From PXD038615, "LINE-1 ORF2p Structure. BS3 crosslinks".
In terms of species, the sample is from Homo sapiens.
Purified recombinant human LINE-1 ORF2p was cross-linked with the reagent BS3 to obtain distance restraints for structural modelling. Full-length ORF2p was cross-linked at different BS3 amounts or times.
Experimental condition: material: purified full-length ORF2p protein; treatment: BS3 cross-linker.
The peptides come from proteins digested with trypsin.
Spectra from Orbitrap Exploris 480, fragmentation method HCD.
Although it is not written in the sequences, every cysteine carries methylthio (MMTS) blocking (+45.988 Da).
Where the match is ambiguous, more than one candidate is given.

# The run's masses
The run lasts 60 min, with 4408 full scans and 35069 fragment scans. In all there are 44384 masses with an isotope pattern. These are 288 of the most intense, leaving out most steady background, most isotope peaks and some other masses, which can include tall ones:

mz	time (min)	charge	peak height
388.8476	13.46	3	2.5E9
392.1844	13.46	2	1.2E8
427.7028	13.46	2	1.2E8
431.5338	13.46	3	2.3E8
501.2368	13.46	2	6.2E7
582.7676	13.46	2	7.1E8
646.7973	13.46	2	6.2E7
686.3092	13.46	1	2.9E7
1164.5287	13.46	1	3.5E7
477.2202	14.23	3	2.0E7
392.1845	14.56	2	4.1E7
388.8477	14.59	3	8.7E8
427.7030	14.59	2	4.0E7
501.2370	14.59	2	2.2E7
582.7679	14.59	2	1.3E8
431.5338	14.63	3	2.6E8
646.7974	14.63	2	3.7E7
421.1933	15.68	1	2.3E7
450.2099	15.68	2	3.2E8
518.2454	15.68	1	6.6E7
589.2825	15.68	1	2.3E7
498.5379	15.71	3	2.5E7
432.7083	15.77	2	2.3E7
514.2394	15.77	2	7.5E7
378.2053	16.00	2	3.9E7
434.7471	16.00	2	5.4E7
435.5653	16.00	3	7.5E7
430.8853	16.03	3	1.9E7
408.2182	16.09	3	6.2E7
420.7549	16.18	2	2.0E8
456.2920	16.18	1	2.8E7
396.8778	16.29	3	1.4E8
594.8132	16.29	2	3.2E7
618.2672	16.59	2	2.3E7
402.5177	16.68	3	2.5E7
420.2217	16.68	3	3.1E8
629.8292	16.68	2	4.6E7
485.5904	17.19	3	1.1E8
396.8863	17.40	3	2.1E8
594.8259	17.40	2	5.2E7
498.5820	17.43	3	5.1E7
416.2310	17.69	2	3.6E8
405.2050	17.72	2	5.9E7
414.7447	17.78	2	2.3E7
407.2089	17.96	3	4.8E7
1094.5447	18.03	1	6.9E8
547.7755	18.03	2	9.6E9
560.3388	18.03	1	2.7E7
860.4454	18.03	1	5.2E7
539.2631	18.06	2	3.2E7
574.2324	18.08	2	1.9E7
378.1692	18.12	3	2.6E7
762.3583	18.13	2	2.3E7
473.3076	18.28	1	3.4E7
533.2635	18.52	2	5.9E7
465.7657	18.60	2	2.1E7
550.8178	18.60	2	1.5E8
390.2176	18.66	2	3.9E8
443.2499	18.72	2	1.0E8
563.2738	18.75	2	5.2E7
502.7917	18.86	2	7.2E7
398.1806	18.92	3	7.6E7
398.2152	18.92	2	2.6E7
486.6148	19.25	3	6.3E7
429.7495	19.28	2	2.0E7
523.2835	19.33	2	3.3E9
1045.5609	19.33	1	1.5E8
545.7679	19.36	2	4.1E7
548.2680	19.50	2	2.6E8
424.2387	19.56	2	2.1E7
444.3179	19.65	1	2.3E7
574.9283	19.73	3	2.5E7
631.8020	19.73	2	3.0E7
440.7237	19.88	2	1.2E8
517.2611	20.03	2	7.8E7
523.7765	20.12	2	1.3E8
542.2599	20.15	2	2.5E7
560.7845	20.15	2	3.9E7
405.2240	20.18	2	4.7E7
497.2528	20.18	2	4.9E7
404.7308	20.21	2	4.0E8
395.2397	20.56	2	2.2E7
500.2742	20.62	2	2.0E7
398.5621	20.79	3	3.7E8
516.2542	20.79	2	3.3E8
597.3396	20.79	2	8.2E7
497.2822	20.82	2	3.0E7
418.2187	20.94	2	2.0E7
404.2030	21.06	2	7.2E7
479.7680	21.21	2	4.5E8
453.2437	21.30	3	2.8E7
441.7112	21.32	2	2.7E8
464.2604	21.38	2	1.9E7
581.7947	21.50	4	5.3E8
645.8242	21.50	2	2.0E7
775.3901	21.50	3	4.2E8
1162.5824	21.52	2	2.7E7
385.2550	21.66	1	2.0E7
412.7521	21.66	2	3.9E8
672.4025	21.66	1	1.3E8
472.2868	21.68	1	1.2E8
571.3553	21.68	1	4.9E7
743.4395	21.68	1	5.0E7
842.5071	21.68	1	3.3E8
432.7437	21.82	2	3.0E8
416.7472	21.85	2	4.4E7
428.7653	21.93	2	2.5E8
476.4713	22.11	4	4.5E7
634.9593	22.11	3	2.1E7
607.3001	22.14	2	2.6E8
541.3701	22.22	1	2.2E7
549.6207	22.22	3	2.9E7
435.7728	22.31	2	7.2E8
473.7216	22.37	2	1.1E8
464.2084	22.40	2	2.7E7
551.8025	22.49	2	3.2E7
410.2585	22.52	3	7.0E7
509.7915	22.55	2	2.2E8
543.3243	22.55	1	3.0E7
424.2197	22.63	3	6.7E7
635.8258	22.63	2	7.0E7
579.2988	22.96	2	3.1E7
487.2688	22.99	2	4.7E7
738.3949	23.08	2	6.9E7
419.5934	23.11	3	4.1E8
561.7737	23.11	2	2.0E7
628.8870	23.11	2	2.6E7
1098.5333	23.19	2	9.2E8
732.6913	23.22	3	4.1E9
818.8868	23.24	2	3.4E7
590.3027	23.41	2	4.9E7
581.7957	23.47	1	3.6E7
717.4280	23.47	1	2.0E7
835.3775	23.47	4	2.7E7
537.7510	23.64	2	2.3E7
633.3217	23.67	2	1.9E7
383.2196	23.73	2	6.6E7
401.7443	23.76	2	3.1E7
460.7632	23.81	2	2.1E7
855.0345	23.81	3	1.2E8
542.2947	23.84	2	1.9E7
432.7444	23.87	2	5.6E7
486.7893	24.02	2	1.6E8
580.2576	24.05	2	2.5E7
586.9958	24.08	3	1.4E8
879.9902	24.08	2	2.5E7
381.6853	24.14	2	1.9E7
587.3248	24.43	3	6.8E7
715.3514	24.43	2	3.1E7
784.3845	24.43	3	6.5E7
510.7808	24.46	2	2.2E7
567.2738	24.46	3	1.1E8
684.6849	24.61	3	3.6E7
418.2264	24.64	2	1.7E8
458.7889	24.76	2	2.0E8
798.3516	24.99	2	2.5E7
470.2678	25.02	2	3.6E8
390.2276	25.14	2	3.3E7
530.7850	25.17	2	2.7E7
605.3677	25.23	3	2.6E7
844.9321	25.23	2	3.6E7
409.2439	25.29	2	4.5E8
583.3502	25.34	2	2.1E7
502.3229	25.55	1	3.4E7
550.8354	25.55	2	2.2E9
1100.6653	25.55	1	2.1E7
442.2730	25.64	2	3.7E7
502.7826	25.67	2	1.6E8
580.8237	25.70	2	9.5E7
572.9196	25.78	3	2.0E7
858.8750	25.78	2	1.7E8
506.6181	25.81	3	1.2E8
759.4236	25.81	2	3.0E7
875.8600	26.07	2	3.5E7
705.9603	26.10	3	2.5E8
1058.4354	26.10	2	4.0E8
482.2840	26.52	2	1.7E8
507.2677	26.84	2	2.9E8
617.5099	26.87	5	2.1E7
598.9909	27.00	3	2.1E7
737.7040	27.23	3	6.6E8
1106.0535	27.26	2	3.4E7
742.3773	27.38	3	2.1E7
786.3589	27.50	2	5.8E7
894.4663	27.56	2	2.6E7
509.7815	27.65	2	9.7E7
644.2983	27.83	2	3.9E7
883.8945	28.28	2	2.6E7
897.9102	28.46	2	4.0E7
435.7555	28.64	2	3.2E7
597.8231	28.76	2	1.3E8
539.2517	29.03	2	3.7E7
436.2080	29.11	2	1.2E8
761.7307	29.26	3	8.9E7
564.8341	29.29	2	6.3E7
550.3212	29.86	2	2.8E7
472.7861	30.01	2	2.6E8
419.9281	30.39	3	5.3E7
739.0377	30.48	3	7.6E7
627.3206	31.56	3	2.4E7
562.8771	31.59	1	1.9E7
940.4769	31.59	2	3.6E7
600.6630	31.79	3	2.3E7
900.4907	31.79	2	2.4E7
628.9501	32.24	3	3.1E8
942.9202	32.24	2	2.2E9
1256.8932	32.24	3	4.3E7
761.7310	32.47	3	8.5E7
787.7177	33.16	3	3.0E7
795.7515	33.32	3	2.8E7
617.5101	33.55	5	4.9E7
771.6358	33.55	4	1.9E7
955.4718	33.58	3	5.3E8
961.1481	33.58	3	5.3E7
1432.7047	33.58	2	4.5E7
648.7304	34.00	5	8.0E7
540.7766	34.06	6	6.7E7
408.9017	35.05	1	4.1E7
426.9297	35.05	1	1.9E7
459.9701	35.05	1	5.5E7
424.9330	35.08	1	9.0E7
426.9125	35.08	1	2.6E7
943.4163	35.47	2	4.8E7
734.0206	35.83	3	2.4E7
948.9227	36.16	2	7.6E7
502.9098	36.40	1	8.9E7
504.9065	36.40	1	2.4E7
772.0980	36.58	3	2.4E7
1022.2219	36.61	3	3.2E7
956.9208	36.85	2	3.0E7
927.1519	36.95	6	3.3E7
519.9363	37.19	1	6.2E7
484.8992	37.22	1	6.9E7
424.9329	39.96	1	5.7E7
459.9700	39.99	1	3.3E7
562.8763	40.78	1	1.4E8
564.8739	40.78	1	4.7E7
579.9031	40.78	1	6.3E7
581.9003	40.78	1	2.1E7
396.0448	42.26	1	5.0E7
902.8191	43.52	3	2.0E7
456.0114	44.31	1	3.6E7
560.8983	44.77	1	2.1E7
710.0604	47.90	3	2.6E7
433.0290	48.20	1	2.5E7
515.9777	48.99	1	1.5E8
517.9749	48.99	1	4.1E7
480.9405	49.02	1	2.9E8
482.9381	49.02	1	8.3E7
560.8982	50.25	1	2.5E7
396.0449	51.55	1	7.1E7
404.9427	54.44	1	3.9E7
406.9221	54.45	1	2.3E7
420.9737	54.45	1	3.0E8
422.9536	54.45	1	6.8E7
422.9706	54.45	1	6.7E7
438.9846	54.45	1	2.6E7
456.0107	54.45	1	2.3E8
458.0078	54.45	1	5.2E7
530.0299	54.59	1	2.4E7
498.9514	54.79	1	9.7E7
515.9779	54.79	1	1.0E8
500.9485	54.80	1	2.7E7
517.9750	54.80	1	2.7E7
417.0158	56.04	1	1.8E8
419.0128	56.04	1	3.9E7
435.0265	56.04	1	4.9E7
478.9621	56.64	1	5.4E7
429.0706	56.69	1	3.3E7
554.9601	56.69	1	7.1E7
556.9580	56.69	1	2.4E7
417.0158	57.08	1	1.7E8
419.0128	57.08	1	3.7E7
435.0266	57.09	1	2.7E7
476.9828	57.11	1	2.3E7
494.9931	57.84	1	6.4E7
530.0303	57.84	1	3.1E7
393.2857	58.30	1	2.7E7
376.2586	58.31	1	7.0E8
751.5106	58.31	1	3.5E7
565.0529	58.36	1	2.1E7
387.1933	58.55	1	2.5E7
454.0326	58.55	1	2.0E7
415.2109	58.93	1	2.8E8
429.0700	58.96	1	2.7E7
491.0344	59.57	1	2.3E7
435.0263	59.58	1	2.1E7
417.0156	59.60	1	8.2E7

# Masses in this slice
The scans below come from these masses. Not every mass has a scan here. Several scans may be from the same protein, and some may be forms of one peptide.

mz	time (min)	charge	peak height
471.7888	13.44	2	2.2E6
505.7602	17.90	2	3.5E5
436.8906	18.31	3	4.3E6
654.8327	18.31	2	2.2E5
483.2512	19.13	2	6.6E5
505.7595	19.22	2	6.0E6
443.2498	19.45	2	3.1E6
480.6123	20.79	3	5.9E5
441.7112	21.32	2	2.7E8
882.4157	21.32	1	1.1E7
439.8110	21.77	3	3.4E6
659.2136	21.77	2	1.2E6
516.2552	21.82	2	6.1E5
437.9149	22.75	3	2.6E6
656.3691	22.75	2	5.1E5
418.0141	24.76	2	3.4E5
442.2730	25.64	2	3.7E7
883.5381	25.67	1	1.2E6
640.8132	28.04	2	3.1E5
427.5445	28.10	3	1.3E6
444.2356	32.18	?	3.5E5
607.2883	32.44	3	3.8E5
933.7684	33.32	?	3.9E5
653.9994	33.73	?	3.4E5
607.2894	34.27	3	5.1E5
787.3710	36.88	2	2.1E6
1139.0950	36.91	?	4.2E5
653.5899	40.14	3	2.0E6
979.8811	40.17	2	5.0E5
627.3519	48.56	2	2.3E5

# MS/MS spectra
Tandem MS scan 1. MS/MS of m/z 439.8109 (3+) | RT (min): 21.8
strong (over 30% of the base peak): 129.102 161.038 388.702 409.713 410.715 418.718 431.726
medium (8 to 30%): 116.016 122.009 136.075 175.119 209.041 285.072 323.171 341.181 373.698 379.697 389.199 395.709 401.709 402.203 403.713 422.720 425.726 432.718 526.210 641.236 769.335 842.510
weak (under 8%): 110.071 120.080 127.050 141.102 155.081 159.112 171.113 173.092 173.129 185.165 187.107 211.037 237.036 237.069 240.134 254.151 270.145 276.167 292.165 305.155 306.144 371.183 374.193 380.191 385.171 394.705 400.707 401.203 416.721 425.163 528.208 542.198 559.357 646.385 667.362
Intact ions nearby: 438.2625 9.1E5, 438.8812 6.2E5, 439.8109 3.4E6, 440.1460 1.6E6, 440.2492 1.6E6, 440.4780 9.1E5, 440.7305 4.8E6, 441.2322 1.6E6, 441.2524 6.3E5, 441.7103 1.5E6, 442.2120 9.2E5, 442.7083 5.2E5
Peptide call: SCCYKDTCTR
Confidence: very likely
Fragment matches: Imm-Y = 136.075, y1 = 175.119, a2 = 209.041, b2 = 237.036, y2 = 276.167, y6 2+ = 385.171, y3 = 425.163, y4 = 526.210, y5 = 641.236, y6 = 769.335

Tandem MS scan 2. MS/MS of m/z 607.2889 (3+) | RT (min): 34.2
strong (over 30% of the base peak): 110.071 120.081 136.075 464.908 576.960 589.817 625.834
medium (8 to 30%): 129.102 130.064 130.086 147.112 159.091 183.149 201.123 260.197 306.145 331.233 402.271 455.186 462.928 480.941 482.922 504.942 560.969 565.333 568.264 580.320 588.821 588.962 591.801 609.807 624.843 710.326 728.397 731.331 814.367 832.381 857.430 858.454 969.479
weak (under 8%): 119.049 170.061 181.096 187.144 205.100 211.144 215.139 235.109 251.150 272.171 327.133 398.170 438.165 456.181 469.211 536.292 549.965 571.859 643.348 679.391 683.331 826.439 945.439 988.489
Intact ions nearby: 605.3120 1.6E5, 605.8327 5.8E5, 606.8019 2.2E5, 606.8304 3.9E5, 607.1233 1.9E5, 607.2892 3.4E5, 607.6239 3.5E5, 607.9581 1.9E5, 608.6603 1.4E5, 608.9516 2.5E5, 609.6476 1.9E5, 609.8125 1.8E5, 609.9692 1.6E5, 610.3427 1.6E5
Peptide call: MWHIYTMEYYAAIK
Confidence: near certain
Fragment matches: Imm-H = 110.071, y1-H2O = 129.102, y1-NH3 = 130.086, Imm-Y = 136.075, y1 = 147.112, Imm-W = 159.091, y2 = 260.197, internal YAA = 306.145, y3 = 331.233, internal YYA = 398.170, y4 = 402.271, b3 = 455.186, y5 = 565.333, b4 = 568.264, y11 2+ = 683.331, y6 = 728.397, b5 = 731.331, b6-H2O = 814.367, b6 = 832.381, y7 = 857.430, y8 = 988.489

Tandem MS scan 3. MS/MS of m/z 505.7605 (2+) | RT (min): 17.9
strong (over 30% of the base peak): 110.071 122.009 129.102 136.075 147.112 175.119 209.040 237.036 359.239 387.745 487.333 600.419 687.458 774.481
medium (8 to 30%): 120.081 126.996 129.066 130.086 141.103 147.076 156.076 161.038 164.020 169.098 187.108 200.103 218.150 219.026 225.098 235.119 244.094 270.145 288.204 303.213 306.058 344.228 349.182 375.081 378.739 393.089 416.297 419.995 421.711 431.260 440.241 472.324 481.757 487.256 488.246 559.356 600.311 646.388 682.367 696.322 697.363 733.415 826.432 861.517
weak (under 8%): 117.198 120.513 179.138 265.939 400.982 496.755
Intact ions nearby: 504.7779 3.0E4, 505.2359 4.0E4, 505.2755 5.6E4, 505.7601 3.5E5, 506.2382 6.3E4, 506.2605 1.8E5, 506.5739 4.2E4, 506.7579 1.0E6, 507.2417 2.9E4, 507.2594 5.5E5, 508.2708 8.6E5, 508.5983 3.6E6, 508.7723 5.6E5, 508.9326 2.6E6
Peptide call: no confident match

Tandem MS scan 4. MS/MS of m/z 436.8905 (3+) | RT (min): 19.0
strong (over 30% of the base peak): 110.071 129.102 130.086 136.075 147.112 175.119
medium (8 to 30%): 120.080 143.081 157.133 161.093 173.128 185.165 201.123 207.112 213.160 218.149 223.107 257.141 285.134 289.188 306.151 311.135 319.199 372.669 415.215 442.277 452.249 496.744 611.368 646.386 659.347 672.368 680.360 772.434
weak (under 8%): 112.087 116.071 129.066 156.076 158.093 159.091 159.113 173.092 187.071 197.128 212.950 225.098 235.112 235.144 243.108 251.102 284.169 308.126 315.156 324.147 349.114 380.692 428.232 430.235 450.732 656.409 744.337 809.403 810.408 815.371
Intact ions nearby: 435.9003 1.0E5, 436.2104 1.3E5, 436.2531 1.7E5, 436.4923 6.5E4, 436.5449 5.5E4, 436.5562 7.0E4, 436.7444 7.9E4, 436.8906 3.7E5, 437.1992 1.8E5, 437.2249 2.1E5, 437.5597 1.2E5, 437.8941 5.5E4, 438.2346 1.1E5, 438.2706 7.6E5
Peptide call: HFSKEDIYAAK
Confidence: near certain
Fragment matches: Imm-H = 110.071, Imm-F = 120.080, y1-H2O = 129.102, y1-NH3 = 130.086, Imm-Y = 136.075, internal AA = 143.081, y1 = 147.112, y2-NH3 = 201.123, y2 = 218.149, a2 = 257.141, b2 = 285.134, y3 = 289.188, b5-H2O 2+ = 306.151, b5 2+ = 315.156, b6 2+ = 372.669, y4 = 452.249, y6 = 680.360, b6 = 744.337, y7 = 809.403, y7 13C = 810.408

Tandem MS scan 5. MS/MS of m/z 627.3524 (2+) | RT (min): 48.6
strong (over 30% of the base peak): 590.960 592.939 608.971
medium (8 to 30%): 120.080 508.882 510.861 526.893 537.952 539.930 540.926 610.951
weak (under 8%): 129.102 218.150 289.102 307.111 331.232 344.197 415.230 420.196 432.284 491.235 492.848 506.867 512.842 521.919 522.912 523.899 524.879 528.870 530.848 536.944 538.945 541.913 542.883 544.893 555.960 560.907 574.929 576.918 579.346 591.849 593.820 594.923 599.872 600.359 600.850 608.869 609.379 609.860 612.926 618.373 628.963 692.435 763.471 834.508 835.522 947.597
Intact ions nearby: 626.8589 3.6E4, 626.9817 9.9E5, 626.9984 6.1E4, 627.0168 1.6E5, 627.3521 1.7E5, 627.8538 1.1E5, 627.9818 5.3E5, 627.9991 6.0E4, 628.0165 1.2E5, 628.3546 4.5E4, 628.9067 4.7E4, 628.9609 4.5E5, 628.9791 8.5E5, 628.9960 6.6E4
Peptide call: (fo)-MFIAALFTIAK
Confidence: toss-up
Fragment matches: Imm-F = 120.080, y1-H2O = 129.102, y2 = 218.150, b2-H2O = 289.102, b2 = 307.111, y3 = 331.232, b3 = 420.196, y4 = 432.284, b4 = 491.235, y5 = 579.346, y6 = 692.435, y7 = 763.471, y8 = 834.508, y9 = 947.597

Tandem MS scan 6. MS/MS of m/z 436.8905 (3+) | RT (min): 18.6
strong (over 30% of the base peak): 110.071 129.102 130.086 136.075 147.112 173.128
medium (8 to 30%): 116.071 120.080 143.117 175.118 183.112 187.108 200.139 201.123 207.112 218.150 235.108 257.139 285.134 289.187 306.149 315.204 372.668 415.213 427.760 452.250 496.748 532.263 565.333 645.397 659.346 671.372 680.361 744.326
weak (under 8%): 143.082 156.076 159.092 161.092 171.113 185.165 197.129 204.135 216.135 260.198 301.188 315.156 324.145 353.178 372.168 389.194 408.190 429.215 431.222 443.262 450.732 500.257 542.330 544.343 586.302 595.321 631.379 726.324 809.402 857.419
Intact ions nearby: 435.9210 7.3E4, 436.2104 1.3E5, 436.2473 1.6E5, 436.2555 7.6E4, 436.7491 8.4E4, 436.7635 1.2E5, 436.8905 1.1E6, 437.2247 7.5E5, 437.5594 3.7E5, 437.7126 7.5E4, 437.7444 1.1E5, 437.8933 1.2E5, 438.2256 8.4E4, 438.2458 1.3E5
The same precursor as scan 4 and at about the same time. Recurring here: scan 4's b6, b6 2+, y1, y2, y3, y4, y6 and y7.
Peptide call: HFSKEDIYAAK
Confidence: near certain
Fragment matches: Imm-H = 110.071, Imm-F = 120.080, y1-H2O = 129.102, y1-NH3 = 130.086, Imm-Y = 136.075, internal AA = 143.082, y1 = 147.112, y2-H2O = 200.139, y2-NH3 = 201.123, internal FS-CO = 207.112, internal SK = 216.135, y2 = 218.150, internal FS = 235.108, a2 = 257.139, b2 = 285.134, y3 = 289.187, b5-H2O 2+ = 306.149, b5 2+ = 315.156, b3 = 372.168, b6 2+ = 372.668, b7 2+ = 429.215, y4 = 452.250, b4 = 500.257, y5 = 565.333, y10 2+ = 586.302, y6 = 680.361, b6-H2O = 726.324, b6 = 744.326, y7 = 809.402, b7 = 857.419

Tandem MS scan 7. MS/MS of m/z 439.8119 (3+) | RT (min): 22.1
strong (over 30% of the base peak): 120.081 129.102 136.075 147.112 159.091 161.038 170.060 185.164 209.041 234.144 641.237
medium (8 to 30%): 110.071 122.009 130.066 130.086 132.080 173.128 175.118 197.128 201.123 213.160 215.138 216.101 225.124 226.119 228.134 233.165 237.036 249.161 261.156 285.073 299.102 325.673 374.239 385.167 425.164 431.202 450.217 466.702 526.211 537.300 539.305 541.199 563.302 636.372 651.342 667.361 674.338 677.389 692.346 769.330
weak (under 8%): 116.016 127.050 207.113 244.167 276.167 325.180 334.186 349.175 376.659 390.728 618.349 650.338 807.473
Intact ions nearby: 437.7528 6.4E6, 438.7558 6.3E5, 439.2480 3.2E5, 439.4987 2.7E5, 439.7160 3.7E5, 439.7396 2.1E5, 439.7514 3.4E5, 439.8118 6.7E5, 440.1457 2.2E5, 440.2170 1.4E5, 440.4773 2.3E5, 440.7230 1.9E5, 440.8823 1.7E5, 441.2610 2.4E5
Same precursor as scan 1 and at about the same time. Recurring here: that scan's b2, y1, y2, y3, y4, y5, y6 and y6 2+.
Peptide call: SCCYKDTCTR
Confidence: near certain
Fragment matches: Imm-Y = 136.075, y1 = 175.118, a2 = 209.041, b2 = 237.036, y2 = 276.167, y6-NH3 2+ = 376.659, y6 2+ = 385.167, y3 = 425.164, y7 2+ = 466.702, y4 = 526.211, y8 2+ = 541.199, y5 = 641.237, y6 = 769.330

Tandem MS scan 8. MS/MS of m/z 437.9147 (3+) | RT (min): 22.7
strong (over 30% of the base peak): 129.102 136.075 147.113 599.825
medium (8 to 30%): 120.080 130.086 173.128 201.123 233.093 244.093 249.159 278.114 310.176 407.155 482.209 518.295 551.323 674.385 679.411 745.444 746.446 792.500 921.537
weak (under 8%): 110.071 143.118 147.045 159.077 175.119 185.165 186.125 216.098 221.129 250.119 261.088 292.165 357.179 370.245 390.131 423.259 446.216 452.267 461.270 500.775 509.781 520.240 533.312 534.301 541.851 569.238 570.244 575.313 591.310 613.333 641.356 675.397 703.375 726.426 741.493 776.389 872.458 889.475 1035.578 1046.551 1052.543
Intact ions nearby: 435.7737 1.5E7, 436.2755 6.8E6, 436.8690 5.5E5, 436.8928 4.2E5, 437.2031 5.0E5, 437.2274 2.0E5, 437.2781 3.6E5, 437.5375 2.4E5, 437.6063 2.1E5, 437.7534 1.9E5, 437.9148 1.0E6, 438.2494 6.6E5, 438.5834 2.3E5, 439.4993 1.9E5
Peptide call: IYNELKQIYK
Confidence: near certain
Fragment matches: y1-H2O = 129.102, y1-NH3 = 130.086, Imm-Y = 136.075, y1 = 147.113, internal NE-CO = 216.098, internal NE = 244.093, a2 = 249.159, internal YN-CO = 250.119, internal YN = 278.114, y2-H2O = 292.165, y2 = 310.176, internal LKQ = 370.245, internal YNE = 407.155, y3 = 423.259, y7-H2O 2+ = 452.267, y7 2+ = 461.270, y8-NH3 2+ = 509.781, y8 2+ = 518.295, b4 = 520.240, y4 = 551.323, y9-NH3 2+ = 591.310, y9 2+ = 599.825, y5 = 679.411, y6 = 792.500, b7-NH3 = 872.458, b7 = 889.475, y7 = 921.537, y8 = 1035.578

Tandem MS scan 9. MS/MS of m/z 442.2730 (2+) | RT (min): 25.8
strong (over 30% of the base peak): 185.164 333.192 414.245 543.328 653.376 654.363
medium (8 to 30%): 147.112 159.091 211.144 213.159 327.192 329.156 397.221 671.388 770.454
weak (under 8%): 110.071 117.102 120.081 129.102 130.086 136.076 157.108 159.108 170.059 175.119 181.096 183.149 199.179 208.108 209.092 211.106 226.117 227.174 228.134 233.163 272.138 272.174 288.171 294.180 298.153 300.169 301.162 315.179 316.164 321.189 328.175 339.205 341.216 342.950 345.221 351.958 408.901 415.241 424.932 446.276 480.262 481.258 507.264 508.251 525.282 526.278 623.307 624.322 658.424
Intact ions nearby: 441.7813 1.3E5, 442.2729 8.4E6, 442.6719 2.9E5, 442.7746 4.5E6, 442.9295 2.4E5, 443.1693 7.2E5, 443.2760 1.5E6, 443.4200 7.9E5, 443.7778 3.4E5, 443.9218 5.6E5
Peptide call: LVQPLWK
Confidence: near certain
Fragment matches: y1-H2O = 129.102, y1-NH3 = 130.086, y1 = 147.112, Imm-W = 159.091, internal PL-CO = 183.149, a2 = 185.164, internal PL = 211.144, b2 = 213.159, internal QP = 226.117, internal VQ = 228.134, internal LW-CO = 272.174, internal LW = 300.169, y2-H2O = 315.179, y2-NH3 = 316.164, y2 = 333.192, internal QPL = 339.205, b3 = 341.216, internal PLW = 397.221, y3 = 446.276, internal QPLW = 525.282, y4 = 543.328, y5-NH3 = 654.363, y5 = 671.388, y6 = 770.454

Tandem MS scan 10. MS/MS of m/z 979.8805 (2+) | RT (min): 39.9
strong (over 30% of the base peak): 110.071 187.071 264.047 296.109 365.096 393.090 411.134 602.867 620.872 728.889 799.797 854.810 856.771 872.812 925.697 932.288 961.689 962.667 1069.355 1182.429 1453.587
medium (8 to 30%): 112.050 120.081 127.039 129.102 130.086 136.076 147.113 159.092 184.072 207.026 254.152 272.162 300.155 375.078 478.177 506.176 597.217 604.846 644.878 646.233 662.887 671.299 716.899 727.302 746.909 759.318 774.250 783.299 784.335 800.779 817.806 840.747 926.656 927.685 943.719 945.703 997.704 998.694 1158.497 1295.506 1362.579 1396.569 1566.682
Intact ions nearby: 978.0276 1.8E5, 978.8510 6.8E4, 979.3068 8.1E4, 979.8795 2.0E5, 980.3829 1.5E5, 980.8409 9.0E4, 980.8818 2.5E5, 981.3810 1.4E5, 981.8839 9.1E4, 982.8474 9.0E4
Peptide call: no reliable match

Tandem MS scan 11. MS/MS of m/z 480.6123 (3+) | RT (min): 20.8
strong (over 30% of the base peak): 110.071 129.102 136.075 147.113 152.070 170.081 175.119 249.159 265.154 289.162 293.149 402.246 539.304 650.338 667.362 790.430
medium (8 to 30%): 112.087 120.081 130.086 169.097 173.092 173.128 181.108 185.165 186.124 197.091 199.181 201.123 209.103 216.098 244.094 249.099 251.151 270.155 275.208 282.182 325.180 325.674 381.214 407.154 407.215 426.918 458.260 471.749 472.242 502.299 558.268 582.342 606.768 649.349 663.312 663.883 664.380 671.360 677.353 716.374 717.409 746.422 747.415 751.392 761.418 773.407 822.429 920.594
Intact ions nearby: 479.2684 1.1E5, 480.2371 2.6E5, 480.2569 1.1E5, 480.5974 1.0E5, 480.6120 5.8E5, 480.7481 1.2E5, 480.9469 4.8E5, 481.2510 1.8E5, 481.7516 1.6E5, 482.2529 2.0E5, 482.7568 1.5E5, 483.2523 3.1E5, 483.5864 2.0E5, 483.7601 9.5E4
Compared with scan 8, this peptide measures about 128.09 Da heavier. The peaks in common include that scan's y1. Moved by the same mass, divided by the ion's charge: scan 8's y6 to 920.594 (y7 here), y8 2+ to 582.342 (y9 2+ here), y9 2+ to 663.883 (y10 2+ here).
Peptide call: IYNELKQIYKK
Confidence: near certain
Fragment matches: y1-H2O = 129.102, y1-NH3 = 130.086, Imm-Y = 136.075, y1 = 147.113, a2 = 249.159, y2 = 275.208, b6 2+ = 381.214, y9 2+ = 582.342, y10 2+ = 663.883, y10 2+ 13C = 664.380, b6 = 761.418, y7 = 920.594

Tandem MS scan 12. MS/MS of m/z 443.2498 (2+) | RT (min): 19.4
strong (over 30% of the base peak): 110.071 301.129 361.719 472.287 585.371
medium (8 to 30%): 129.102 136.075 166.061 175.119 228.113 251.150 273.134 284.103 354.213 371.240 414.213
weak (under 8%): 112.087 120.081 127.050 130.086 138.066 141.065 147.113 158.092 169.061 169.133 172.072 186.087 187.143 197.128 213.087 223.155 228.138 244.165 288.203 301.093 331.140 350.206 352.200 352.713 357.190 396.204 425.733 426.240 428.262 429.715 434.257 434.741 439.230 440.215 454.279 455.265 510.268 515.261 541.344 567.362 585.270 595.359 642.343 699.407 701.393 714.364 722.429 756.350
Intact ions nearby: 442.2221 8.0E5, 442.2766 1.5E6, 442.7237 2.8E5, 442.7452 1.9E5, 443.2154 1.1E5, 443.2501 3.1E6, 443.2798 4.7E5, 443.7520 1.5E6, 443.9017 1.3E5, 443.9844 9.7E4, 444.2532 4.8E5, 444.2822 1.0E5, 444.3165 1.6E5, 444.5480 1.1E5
Peptide call: YHLTPVR
Confidence: near certain
Fragment matches: Imm-H = 110.071, Imm-R-NH3 = 112.087, Imm-Y = 136.075, y1-NH3 = 158.092, internal PV-CO = 169.133, y1 = 175.119, internal PV = 197.128, internal HL-CO = 223.155, internal HL = 251.150, a2 = 273.134, b2 = 301.129, internal HLT = 352.200, y6-H2O 2+ = 352.713, y3-NH3 = 354.213, y6 2+ = 361.719, y3 = 371.240, b3-H2O = 396.204, b3 = 414.213, precursor-NH3 2+ = 434.741, y4-H2O = 454.279, y4-NH3 = 455.265, y4 = 472.287, b4 = 515.261, y5-H2O = 567.362, y5 = 585.371, y6 = 722.429

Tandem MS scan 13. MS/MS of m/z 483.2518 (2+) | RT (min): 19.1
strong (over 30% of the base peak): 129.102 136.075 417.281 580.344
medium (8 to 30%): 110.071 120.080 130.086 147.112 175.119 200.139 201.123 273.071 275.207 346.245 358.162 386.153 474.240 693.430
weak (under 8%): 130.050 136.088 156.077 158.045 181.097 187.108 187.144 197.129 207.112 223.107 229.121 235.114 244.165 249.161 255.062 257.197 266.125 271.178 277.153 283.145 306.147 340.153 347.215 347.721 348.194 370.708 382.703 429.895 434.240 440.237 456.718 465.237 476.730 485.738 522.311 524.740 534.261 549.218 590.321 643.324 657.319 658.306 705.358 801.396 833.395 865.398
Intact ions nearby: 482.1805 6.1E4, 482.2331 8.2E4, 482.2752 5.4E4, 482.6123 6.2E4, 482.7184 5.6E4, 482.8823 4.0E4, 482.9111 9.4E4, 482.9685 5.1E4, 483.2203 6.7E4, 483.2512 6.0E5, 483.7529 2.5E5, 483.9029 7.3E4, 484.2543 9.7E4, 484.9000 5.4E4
Peptide call: (fo)-EDIYAAKK
Confidence: very likely
Fragment matches: y1-H2O = 129.102, a1 = 130.050, y1-NH3 = 130.086, Imm-Y = 136.075, y1 = 147.112, b1 = 158.045, internal AK = 200.139, internal IY-CO = 249.161, b2-H2O = 255.062, y2-H2O = 257.197, internal AAK = 271.178, b2 = 273.071, y2 = 275.207, internal IY = 277.153, y3 = 346.245, y6 2+ = 347.215, internal IYA = 348.194, a3 = 358.162, b3 = 386.153, y4 = 417.281, internal YAAK = 434.240, precursor-H2O 2+ = 474.240, b4 = 549.218, y5 = 580.344, y6 = 693.430

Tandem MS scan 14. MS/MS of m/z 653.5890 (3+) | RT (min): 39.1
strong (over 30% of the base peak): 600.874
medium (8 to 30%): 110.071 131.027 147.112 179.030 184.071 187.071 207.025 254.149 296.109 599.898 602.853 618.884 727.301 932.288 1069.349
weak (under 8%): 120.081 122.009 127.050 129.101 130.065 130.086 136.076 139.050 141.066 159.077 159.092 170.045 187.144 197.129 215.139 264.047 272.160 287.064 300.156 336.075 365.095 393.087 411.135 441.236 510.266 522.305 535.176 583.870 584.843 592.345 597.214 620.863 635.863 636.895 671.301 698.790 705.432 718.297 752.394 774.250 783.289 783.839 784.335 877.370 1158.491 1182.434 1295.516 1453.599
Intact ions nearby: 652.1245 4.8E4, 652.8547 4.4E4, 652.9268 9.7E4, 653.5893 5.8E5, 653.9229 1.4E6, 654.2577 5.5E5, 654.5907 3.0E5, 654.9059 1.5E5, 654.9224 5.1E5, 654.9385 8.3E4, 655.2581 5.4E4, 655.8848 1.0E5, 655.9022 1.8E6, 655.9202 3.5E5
Peptide call: unassigned

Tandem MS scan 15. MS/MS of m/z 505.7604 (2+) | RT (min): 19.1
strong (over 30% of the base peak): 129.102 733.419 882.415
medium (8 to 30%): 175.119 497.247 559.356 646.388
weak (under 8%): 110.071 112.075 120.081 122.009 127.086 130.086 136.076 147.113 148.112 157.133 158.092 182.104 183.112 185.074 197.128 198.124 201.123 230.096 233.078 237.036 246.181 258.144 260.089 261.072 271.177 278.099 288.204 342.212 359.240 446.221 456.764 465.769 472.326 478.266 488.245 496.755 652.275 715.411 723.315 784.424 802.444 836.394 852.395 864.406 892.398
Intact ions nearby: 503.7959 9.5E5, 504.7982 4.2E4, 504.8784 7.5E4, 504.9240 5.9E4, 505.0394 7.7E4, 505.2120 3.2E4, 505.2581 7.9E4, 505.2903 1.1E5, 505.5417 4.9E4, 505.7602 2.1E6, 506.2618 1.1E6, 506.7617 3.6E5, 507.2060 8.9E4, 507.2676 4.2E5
Peptide call: KCSSSLAIR
Confidence: near certain
Fragment matches: y1-NH3 = 158.092, y1 = 175.119, internal SL-H2O = 183.112, internal SL = 201.123, internal CS = 237.036, b2-H2O = 260.089, b2-NH3 = 261.072, y2-NH3 = 271.177, b2 = 278.099, y2 = 288.204, y3-NH3 = 342.212, y3 = 359.240, y4 = 472.326, precursor-H2O 2+ = 496.755, precursor-NH3 2+ = 497.247, y5 = 559.356, y6 = 646.388, b6 = 652.275, y7-H2O = 715.411, b7 = 723.315, y7 = 733.419, b8 = 836.394, y8-H2O = 864.406, y8 = 882.415

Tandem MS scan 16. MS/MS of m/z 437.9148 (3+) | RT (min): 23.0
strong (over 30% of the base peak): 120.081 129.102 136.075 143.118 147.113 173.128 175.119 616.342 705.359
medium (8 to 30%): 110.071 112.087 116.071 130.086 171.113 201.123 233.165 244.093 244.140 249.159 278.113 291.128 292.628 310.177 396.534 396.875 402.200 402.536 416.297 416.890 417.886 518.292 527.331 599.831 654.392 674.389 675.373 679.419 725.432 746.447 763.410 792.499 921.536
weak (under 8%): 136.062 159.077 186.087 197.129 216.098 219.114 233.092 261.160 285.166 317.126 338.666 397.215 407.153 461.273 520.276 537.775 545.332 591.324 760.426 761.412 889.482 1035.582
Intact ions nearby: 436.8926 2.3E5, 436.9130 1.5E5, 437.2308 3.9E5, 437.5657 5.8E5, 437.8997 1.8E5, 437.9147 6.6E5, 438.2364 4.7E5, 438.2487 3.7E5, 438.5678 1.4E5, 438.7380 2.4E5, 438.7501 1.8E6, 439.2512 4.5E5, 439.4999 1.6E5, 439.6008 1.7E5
Same precursor as scan 8 and at about the same time. Recurring here: that scan's y2, y5, y6, y7, y7 2+, y8, y8 2+ and y9 2+.
Peptide call: IYNELKQIYK
Confidence: near certain
Fragment matches: y1-H2O = 129.102, y1-NH3 = 130.086, Imm-Y = 136.075, y1 = 147.113, a2 = 249.159, y2 = 310.177, internal YNE = 407.153, y7 2+ = 461.273, y8 2+ = 518.292, y9-NH3 2+ = 591.324, y9 2+ = 599.831, y5 = 679.419, b6 = 761.412, y6 = 792.499, b7 = 889.482, y7 = 921.536, y8 = 1035.582

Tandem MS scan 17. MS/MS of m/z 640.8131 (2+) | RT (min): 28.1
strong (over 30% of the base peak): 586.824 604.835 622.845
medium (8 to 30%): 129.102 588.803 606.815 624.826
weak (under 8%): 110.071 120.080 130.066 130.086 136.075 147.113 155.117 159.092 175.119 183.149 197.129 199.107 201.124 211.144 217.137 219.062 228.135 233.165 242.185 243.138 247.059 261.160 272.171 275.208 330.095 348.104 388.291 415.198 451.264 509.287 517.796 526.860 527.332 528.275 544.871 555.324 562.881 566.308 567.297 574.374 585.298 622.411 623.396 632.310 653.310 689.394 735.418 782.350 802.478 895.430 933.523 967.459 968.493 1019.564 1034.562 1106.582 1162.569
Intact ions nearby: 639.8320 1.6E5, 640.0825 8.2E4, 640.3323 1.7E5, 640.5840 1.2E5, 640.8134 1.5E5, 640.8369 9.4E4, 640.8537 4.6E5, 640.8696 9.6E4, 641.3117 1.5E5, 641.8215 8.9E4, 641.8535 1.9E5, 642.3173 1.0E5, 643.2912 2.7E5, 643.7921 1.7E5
Peptide call: CPTMIDWIKK
Confidence: very likely
Fragment matches: y1-H2O = 129.102, y1-NH3 = 130.086, y1 = 147.113, Imm-W = 159.092, a2 = 219.062, b2 = 247.059, y2 = 275.208, b3-H2O = 330.095, b3 = 348.104, y3 = 388.291, y8 2+ = 517.796, y9 2+ = 566.308, y4 = 574.374, precursor-NH3 2+ = 632.310, y5 = 689.394, y6 = 802.478, y7 = 933.523, y8 = 1034.562

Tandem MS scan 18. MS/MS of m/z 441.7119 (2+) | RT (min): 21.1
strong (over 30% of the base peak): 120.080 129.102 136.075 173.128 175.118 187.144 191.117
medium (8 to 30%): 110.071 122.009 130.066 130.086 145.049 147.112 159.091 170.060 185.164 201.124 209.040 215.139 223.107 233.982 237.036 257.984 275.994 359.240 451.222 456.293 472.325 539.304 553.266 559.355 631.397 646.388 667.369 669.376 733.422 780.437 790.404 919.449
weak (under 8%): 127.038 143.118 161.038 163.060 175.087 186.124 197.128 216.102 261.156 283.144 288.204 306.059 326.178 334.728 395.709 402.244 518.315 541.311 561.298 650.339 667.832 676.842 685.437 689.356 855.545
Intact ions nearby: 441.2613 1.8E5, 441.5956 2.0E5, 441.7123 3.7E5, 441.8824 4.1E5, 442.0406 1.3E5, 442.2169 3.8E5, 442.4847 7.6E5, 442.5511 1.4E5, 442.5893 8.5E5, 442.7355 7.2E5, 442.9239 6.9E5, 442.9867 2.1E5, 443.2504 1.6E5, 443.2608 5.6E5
Relative to scan 15, this peptide measures about 128.10 Da lighter. Recurring here: scan 15's y1, y2, y3, y4, y5, y6 and y7.
Peptide call: CSSSLAIR
Confidence: near certain
Fragment matches: a1 = 122.009, y1 = 175.118, a2 = 209.040, b2 = 237.036, y2 = 288.204, b3-H2O = 306.059, y3 = 359.240, y4 = 472.325, y5 = 559.355, y6 = 646.388, y7 = 733.422

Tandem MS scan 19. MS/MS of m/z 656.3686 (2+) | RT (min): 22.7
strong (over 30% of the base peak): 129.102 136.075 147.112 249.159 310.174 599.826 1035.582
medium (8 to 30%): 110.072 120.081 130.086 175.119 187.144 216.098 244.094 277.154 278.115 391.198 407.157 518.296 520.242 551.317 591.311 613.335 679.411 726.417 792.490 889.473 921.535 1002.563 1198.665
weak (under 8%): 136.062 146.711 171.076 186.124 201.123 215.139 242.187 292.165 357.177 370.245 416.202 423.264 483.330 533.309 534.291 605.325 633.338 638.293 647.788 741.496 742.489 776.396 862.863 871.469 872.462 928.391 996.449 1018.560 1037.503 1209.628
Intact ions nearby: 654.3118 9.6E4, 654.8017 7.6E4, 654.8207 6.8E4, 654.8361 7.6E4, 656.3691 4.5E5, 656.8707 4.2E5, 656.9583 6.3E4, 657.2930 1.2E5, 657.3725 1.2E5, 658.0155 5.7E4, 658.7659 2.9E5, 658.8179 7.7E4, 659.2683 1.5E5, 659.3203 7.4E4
Same neutral mass as scan 16, at another charge and at about the same time. Recurring here: scan 16's y1, y2, y5, y6, y7, y8, y8 2+ and y9 2+.
Peptide call: IYNELKQIYK
Confidence: near certain
Fragment matches: y1-H2O = 129.102, y1-NH3 = 130.086, Imm-Y = 136.075, y1 = 147.112, internal NE-CO = 216.098, internal LK = 242.187, internal NE = 244.094, a2 = 249.159, b2 = 277.154, internal YN = 278.115, y2-H2O = 292.165, y2 = 310.174, internal NEL = 357.177, internal LKQ = 370.245, b3 = 391.198, internal YNE = 407.157, y3 = 423.264, internal LKQI = 483.330, y8 2+ = 518.296, b4 = 520.242, y4-H2O = 533.309, y4-NH3 = 534.291, y4 = 551.317, y9-NH3 2+ = 591.311, y9 2+ = 599.826, y5 = 679.411, y6 = 792.490, b7-H2O = 871.469, b7-NH3 = 872.462, b7 = 889.473, y7 = 921.535, b8 = 1002.563, y8-NH3 = 1018.560, y8 = 1035.582, y9 = 1198.665

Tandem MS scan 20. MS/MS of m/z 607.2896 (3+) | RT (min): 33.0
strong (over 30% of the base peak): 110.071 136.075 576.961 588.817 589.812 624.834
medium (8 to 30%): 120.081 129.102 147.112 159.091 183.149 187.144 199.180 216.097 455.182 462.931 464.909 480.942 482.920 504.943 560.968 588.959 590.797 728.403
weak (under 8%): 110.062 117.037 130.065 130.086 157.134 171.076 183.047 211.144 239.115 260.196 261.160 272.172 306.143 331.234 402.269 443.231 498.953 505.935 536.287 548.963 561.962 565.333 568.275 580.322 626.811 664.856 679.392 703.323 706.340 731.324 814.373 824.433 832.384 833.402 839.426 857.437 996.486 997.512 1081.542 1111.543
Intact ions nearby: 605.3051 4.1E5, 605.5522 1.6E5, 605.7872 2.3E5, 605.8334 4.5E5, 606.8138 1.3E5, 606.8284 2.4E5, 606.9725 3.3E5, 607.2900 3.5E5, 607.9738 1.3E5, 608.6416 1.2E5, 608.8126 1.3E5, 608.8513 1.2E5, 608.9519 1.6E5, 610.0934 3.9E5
The same precursor as scan 2. Recurring here: scan 2's b6, y1, y2, y3, y4, y5, y6 and y7.
Peptide call: MWHIYTMEYYAAIK
Confidence: near certain
Fragment matches: Imm-H = 110.071, y1-H2O = 129.102, y1-NH3 = 130.086, Imm-Y = 136.075, y1 = 147.112, Imm-W = 159.091, y2 = 260.196, internal YAA = 306.143, y3 = 331.234, y4 = 402.269, b3 = 455.182, y5 = 565.333, b4 = 568.275, y10 2+ = 626.811, y6 = 728.403, b5 = 731.324, b6-H2O = 814.373, b6 = 832.384, y7-H2O = 839.426, y7 = 857.437

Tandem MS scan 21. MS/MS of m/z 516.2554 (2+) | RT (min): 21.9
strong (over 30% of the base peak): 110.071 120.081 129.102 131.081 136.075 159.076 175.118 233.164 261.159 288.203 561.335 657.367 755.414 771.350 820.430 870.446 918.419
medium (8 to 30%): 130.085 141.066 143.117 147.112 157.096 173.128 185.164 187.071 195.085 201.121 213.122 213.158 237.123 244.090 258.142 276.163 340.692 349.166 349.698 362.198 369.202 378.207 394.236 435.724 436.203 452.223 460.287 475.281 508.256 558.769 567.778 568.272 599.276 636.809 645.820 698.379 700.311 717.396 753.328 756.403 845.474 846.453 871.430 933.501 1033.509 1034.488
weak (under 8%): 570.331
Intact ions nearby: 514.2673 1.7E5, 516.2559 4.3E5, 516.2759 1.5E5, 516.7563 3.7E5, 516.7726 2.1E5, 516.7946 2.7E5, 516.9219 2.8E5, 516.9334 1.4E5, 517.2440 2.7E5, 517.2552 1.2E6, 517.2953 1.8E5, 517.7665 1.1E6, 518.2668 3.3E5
Peptide call: IFATYSSDK
Confidence: near certain
Fragment matches: Imm-F = 120.081, y1-H2O = 129.102, y1-NH3 = 130.085, Imm-Y = 136.075, y1 = 147.112, a2 = 233.164, b2 = 261.159, y4 = 436.203, y6 = 700.311, y7 = 771.350, y8 = 918.419

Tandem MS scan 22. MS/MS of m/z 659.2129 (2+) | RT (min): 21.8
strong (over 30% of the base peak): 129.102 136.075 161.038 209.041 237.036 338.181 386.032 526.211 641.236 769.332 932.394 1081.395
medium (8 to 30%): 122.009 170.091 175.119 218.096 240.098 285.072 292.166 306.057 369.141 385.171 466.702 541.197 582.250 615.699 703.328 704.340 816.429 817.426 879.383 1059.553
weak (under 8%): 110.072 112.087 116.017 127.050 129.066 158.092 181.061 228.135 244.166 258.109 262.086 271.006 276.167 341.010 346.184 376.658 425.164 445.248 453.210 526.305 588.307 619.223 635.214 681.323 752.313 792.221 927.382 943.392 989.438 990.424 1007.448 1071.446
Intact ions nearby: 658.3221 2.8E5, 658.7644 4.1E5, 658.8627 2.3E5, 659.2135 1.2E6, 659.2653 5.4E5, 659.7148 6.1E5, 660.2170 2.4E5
Same neutral mass as scan 1, at another charge and at about the same time. Recurring here: that scan's b2, y1, y2, y3, y4, y5, y6 and y6 2+.
Peptide call: SCCYKDTCTR
Confidence: near certain
Fragment matches: Imm-R-NH3 = 112.087, Imm-Y = 136.075, y1-NH3 = 158.092, y1 = 175.119, a2 = 209.041, b2 = 237.036, y2 = 276.167, internal YK = 292.166, y6-NH3 2+ = 376.658, y6 2+ = 385.171, b3 = 386.032, y3 = 425.164, y7 2+ = 466.702, y4 = 526.211, y8 2+ = 541.197, y9 2+ = 615.699, y5 = 641.236, y6-NH3 = 752.313, y6 = 769.332, b6 = 792.221, y7 = 932.394, y8 = 1081.395
Likely also present: NMQDM(ox)VEDYR, charge 2, m/z 658.76; its peaks: y2 = 338.181, y3 = 453.210, y4 = 582.250, y5 = 681.323, y8 = 1071.446

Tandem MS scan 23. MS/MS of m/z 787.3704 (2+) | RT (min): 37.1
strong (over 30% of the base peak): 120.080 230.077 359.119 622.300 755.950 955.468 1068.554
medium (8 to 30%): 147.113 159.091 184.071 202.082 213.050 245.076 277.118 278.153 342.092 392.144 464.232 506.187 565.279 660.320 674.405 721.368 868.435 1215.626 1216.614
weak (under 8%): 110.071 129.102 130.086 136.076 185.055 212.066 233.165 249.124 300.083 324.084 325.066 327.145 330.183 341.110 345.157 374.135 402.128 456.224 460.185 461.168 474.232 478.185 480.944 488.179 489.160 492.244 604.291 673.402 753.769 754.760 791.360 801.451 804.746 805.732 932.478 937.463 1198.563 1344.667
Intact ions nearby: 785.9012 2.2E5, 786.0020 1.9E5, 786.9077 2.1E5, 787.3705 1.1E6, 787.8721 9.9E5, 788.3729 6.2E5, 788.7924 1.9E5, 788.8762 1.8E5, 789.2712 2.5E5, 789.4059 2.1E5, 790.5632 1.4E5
Peptide call: NDEFISFVGTWMK
Confidence: near certain
Fragment matches: Imm-F = 120.080, y1-H2O = 129.102, y1-NH3 = 130.086, y1 = 147.113, Imm-W = 159.091, a2 = 202.082, b2-H2O = 212.066, b2-NH3 = 213.050, b2 = 230.077, internal DE = 245.076, internal EF-CO = 249.124, internal EF = 277.118, y2 = 278.153, internal GTW-H2O = 327.145, b3-H2O = 341.110, b3-NH3 = 342.092, internal GTW = 345.157, b3 = 359.119, internal DEF-H2O = 374.135, internal DEF = 392.144, y3 = 464.232, b4-H2O = 488.179, b4-NH3 = 489.160, b4 = 506.187, y4 = 565.279, y5-H2O = 604.291, y5 = 622.300, y6 = 721.368, y7 = 868.435, y8-H2O = 937.463, y8 = 955.468, y9 = 1068.554, y10 = 1215.626, y11 = 1344.667

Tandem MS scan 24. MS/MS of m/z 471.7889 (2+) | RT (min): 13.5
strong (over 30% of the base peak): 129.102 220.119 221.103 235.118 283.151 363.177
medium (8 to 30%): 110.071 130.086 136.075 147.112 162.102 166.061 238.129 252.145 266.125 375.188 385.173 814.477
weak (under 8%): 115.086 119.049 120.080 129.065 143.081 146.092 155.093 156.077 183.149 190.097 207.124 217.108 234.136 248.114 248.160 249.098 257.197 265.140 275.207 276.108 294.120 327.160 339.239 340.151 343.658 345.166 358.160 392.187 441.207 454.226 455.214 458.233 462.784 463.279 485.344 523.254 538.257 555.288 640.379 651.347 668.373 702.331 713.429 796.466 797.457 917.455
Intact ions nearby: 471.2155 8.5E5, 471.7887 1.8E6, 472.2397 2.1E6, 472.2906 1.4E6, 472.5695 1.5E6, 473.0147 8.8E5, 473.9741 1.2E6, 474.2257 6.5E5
Peptide call: KTNNPIKK
Confidence: near certain
Fragment matches: y1-H2O = 129.102, y1-NH3 = 130.086, y1 = 147.112, y2-H2O = 257.197, y2 = 275.207, b4-NH3 = 441.207, b4 = 458.233, precursor-H2O 2+ = 462.784, precursor-NH3 2+ = 463.279, y4 = 485.344, b5-NH3 = 538.257, b5 = 555.288, a6 = 640.379, b6-NH3 = 651.347, b6 = 668.373, y6 = 713.429, b7 = 796.466, y7-NH3 = 797.457, y7 = 814.477

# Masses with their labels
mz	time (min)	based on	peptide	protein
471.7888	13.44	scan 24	KTNNPIKK	LINE-1 retrotransposable element ORF2 protein (O00370)
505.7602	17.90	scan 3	no label	-
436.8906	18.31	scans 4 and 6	HFSKEDIYAAK	LINE-1 retrotransposable element ORF2 protein (O00370)
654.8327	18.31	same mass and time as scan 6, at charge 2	HFSKEDIYAAK	LINE-1 retrotransposable element ORF2 protein (O00370)
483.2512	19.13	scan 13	(fo)-EDIYAAKK	LINE-1 retrotransposable element ORF2 protein (O00370)
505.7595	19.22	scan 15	KCSSSLAIR	LINE-1 retrotransposable element ORF2 protein (O00370)
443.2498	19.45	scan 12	YHLTPVR	LINE-1 retrotransposable element ORF2 protein (O00370)
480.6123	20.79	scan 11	IYNELKQIYKK	LINE-1 retrotransposable element ORF2 protein (O00370)
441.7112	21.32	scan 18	CSSSLAIR	LINE-1 retrotransposable element ORF2 protein (O00370)
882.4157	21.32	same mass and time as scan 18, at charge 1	CSSSLAIR	LINE-1 retrotransposable element ORF2 protein (O00370)
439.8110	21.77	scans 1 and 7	SCCYKDTCTR	LINE-1 retrotransposable element ORF2 protein (O00370)
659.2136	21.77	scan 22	SCCYKDTCTR	LINE-1 retrotransposable element ORF2 protein (O00370)
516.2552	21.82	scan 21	IFATYSSDK	LINE-1 retrotransposable element ORF2 protein (O00370)
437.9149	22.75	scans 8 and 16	IYNELKQIYK	LINE-1 retrotransposable element ORF2 protein (O00370)
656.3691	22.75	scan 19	IYNELKQIYK	LINE-1 retrotransposable element ORF2 protein (O00370)
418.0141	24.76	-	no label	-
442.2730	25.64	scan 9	LVQPLWK	LINE-1 retrotransposable element ORF2 protein (O00370)
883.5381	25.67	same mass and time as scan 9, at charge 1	LVQPLWK	LINE-1 retrotransposable element ORF2 protein (O00370)
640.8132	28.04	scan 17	CPTMIDWIKK	LINE-1 retrotransposable element ORF2 protein (O00370)
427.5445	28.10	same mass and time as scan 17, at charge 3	CPTMIDWIKK	LINE-1 retrotransposable element ORF2 protein (O00370)
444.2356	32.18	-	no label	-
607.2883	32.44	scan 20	MWHIYTMEYYAAIK	LINE-1 retrotransposable element ORF2 protein (O00370)
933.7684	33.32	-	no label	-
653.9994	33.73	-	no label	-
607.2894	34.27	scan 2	MWHIYTMEYYAAIK	LINE-1 retrotransposable element ORF2 protein (O00370)
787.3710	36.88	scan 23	NDEFISFVGTWMK	LINE-1 retrotransposable element ORF2 protein (O00370)
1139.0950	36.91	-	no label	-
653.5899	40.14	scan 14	no label	-
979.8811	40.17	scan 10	no label	-
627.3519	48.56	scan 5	(fo)-MFIAALFTIAK (only a guess)	LINE-1 retrotransposable element ORF2 protein (O00370), if the peptide is right

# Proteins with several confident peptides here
- Scans 1, 2, 4, 6, 7, 8, 9, 11, 12, 13, 15, 16, 17, 18, 19, 20, 21, 22, 23 and 24: 14 peptides of LINE-1 retrotransposable element ORF2 protein (O00370). These scans cover residues 1039-1047, 1053-1071, 1079-1090, 1094-1102, 1112-1118, 1149-1155, 1186-1195 and 1213-1249 of its 1275 residues. Scan 5 may belong here too.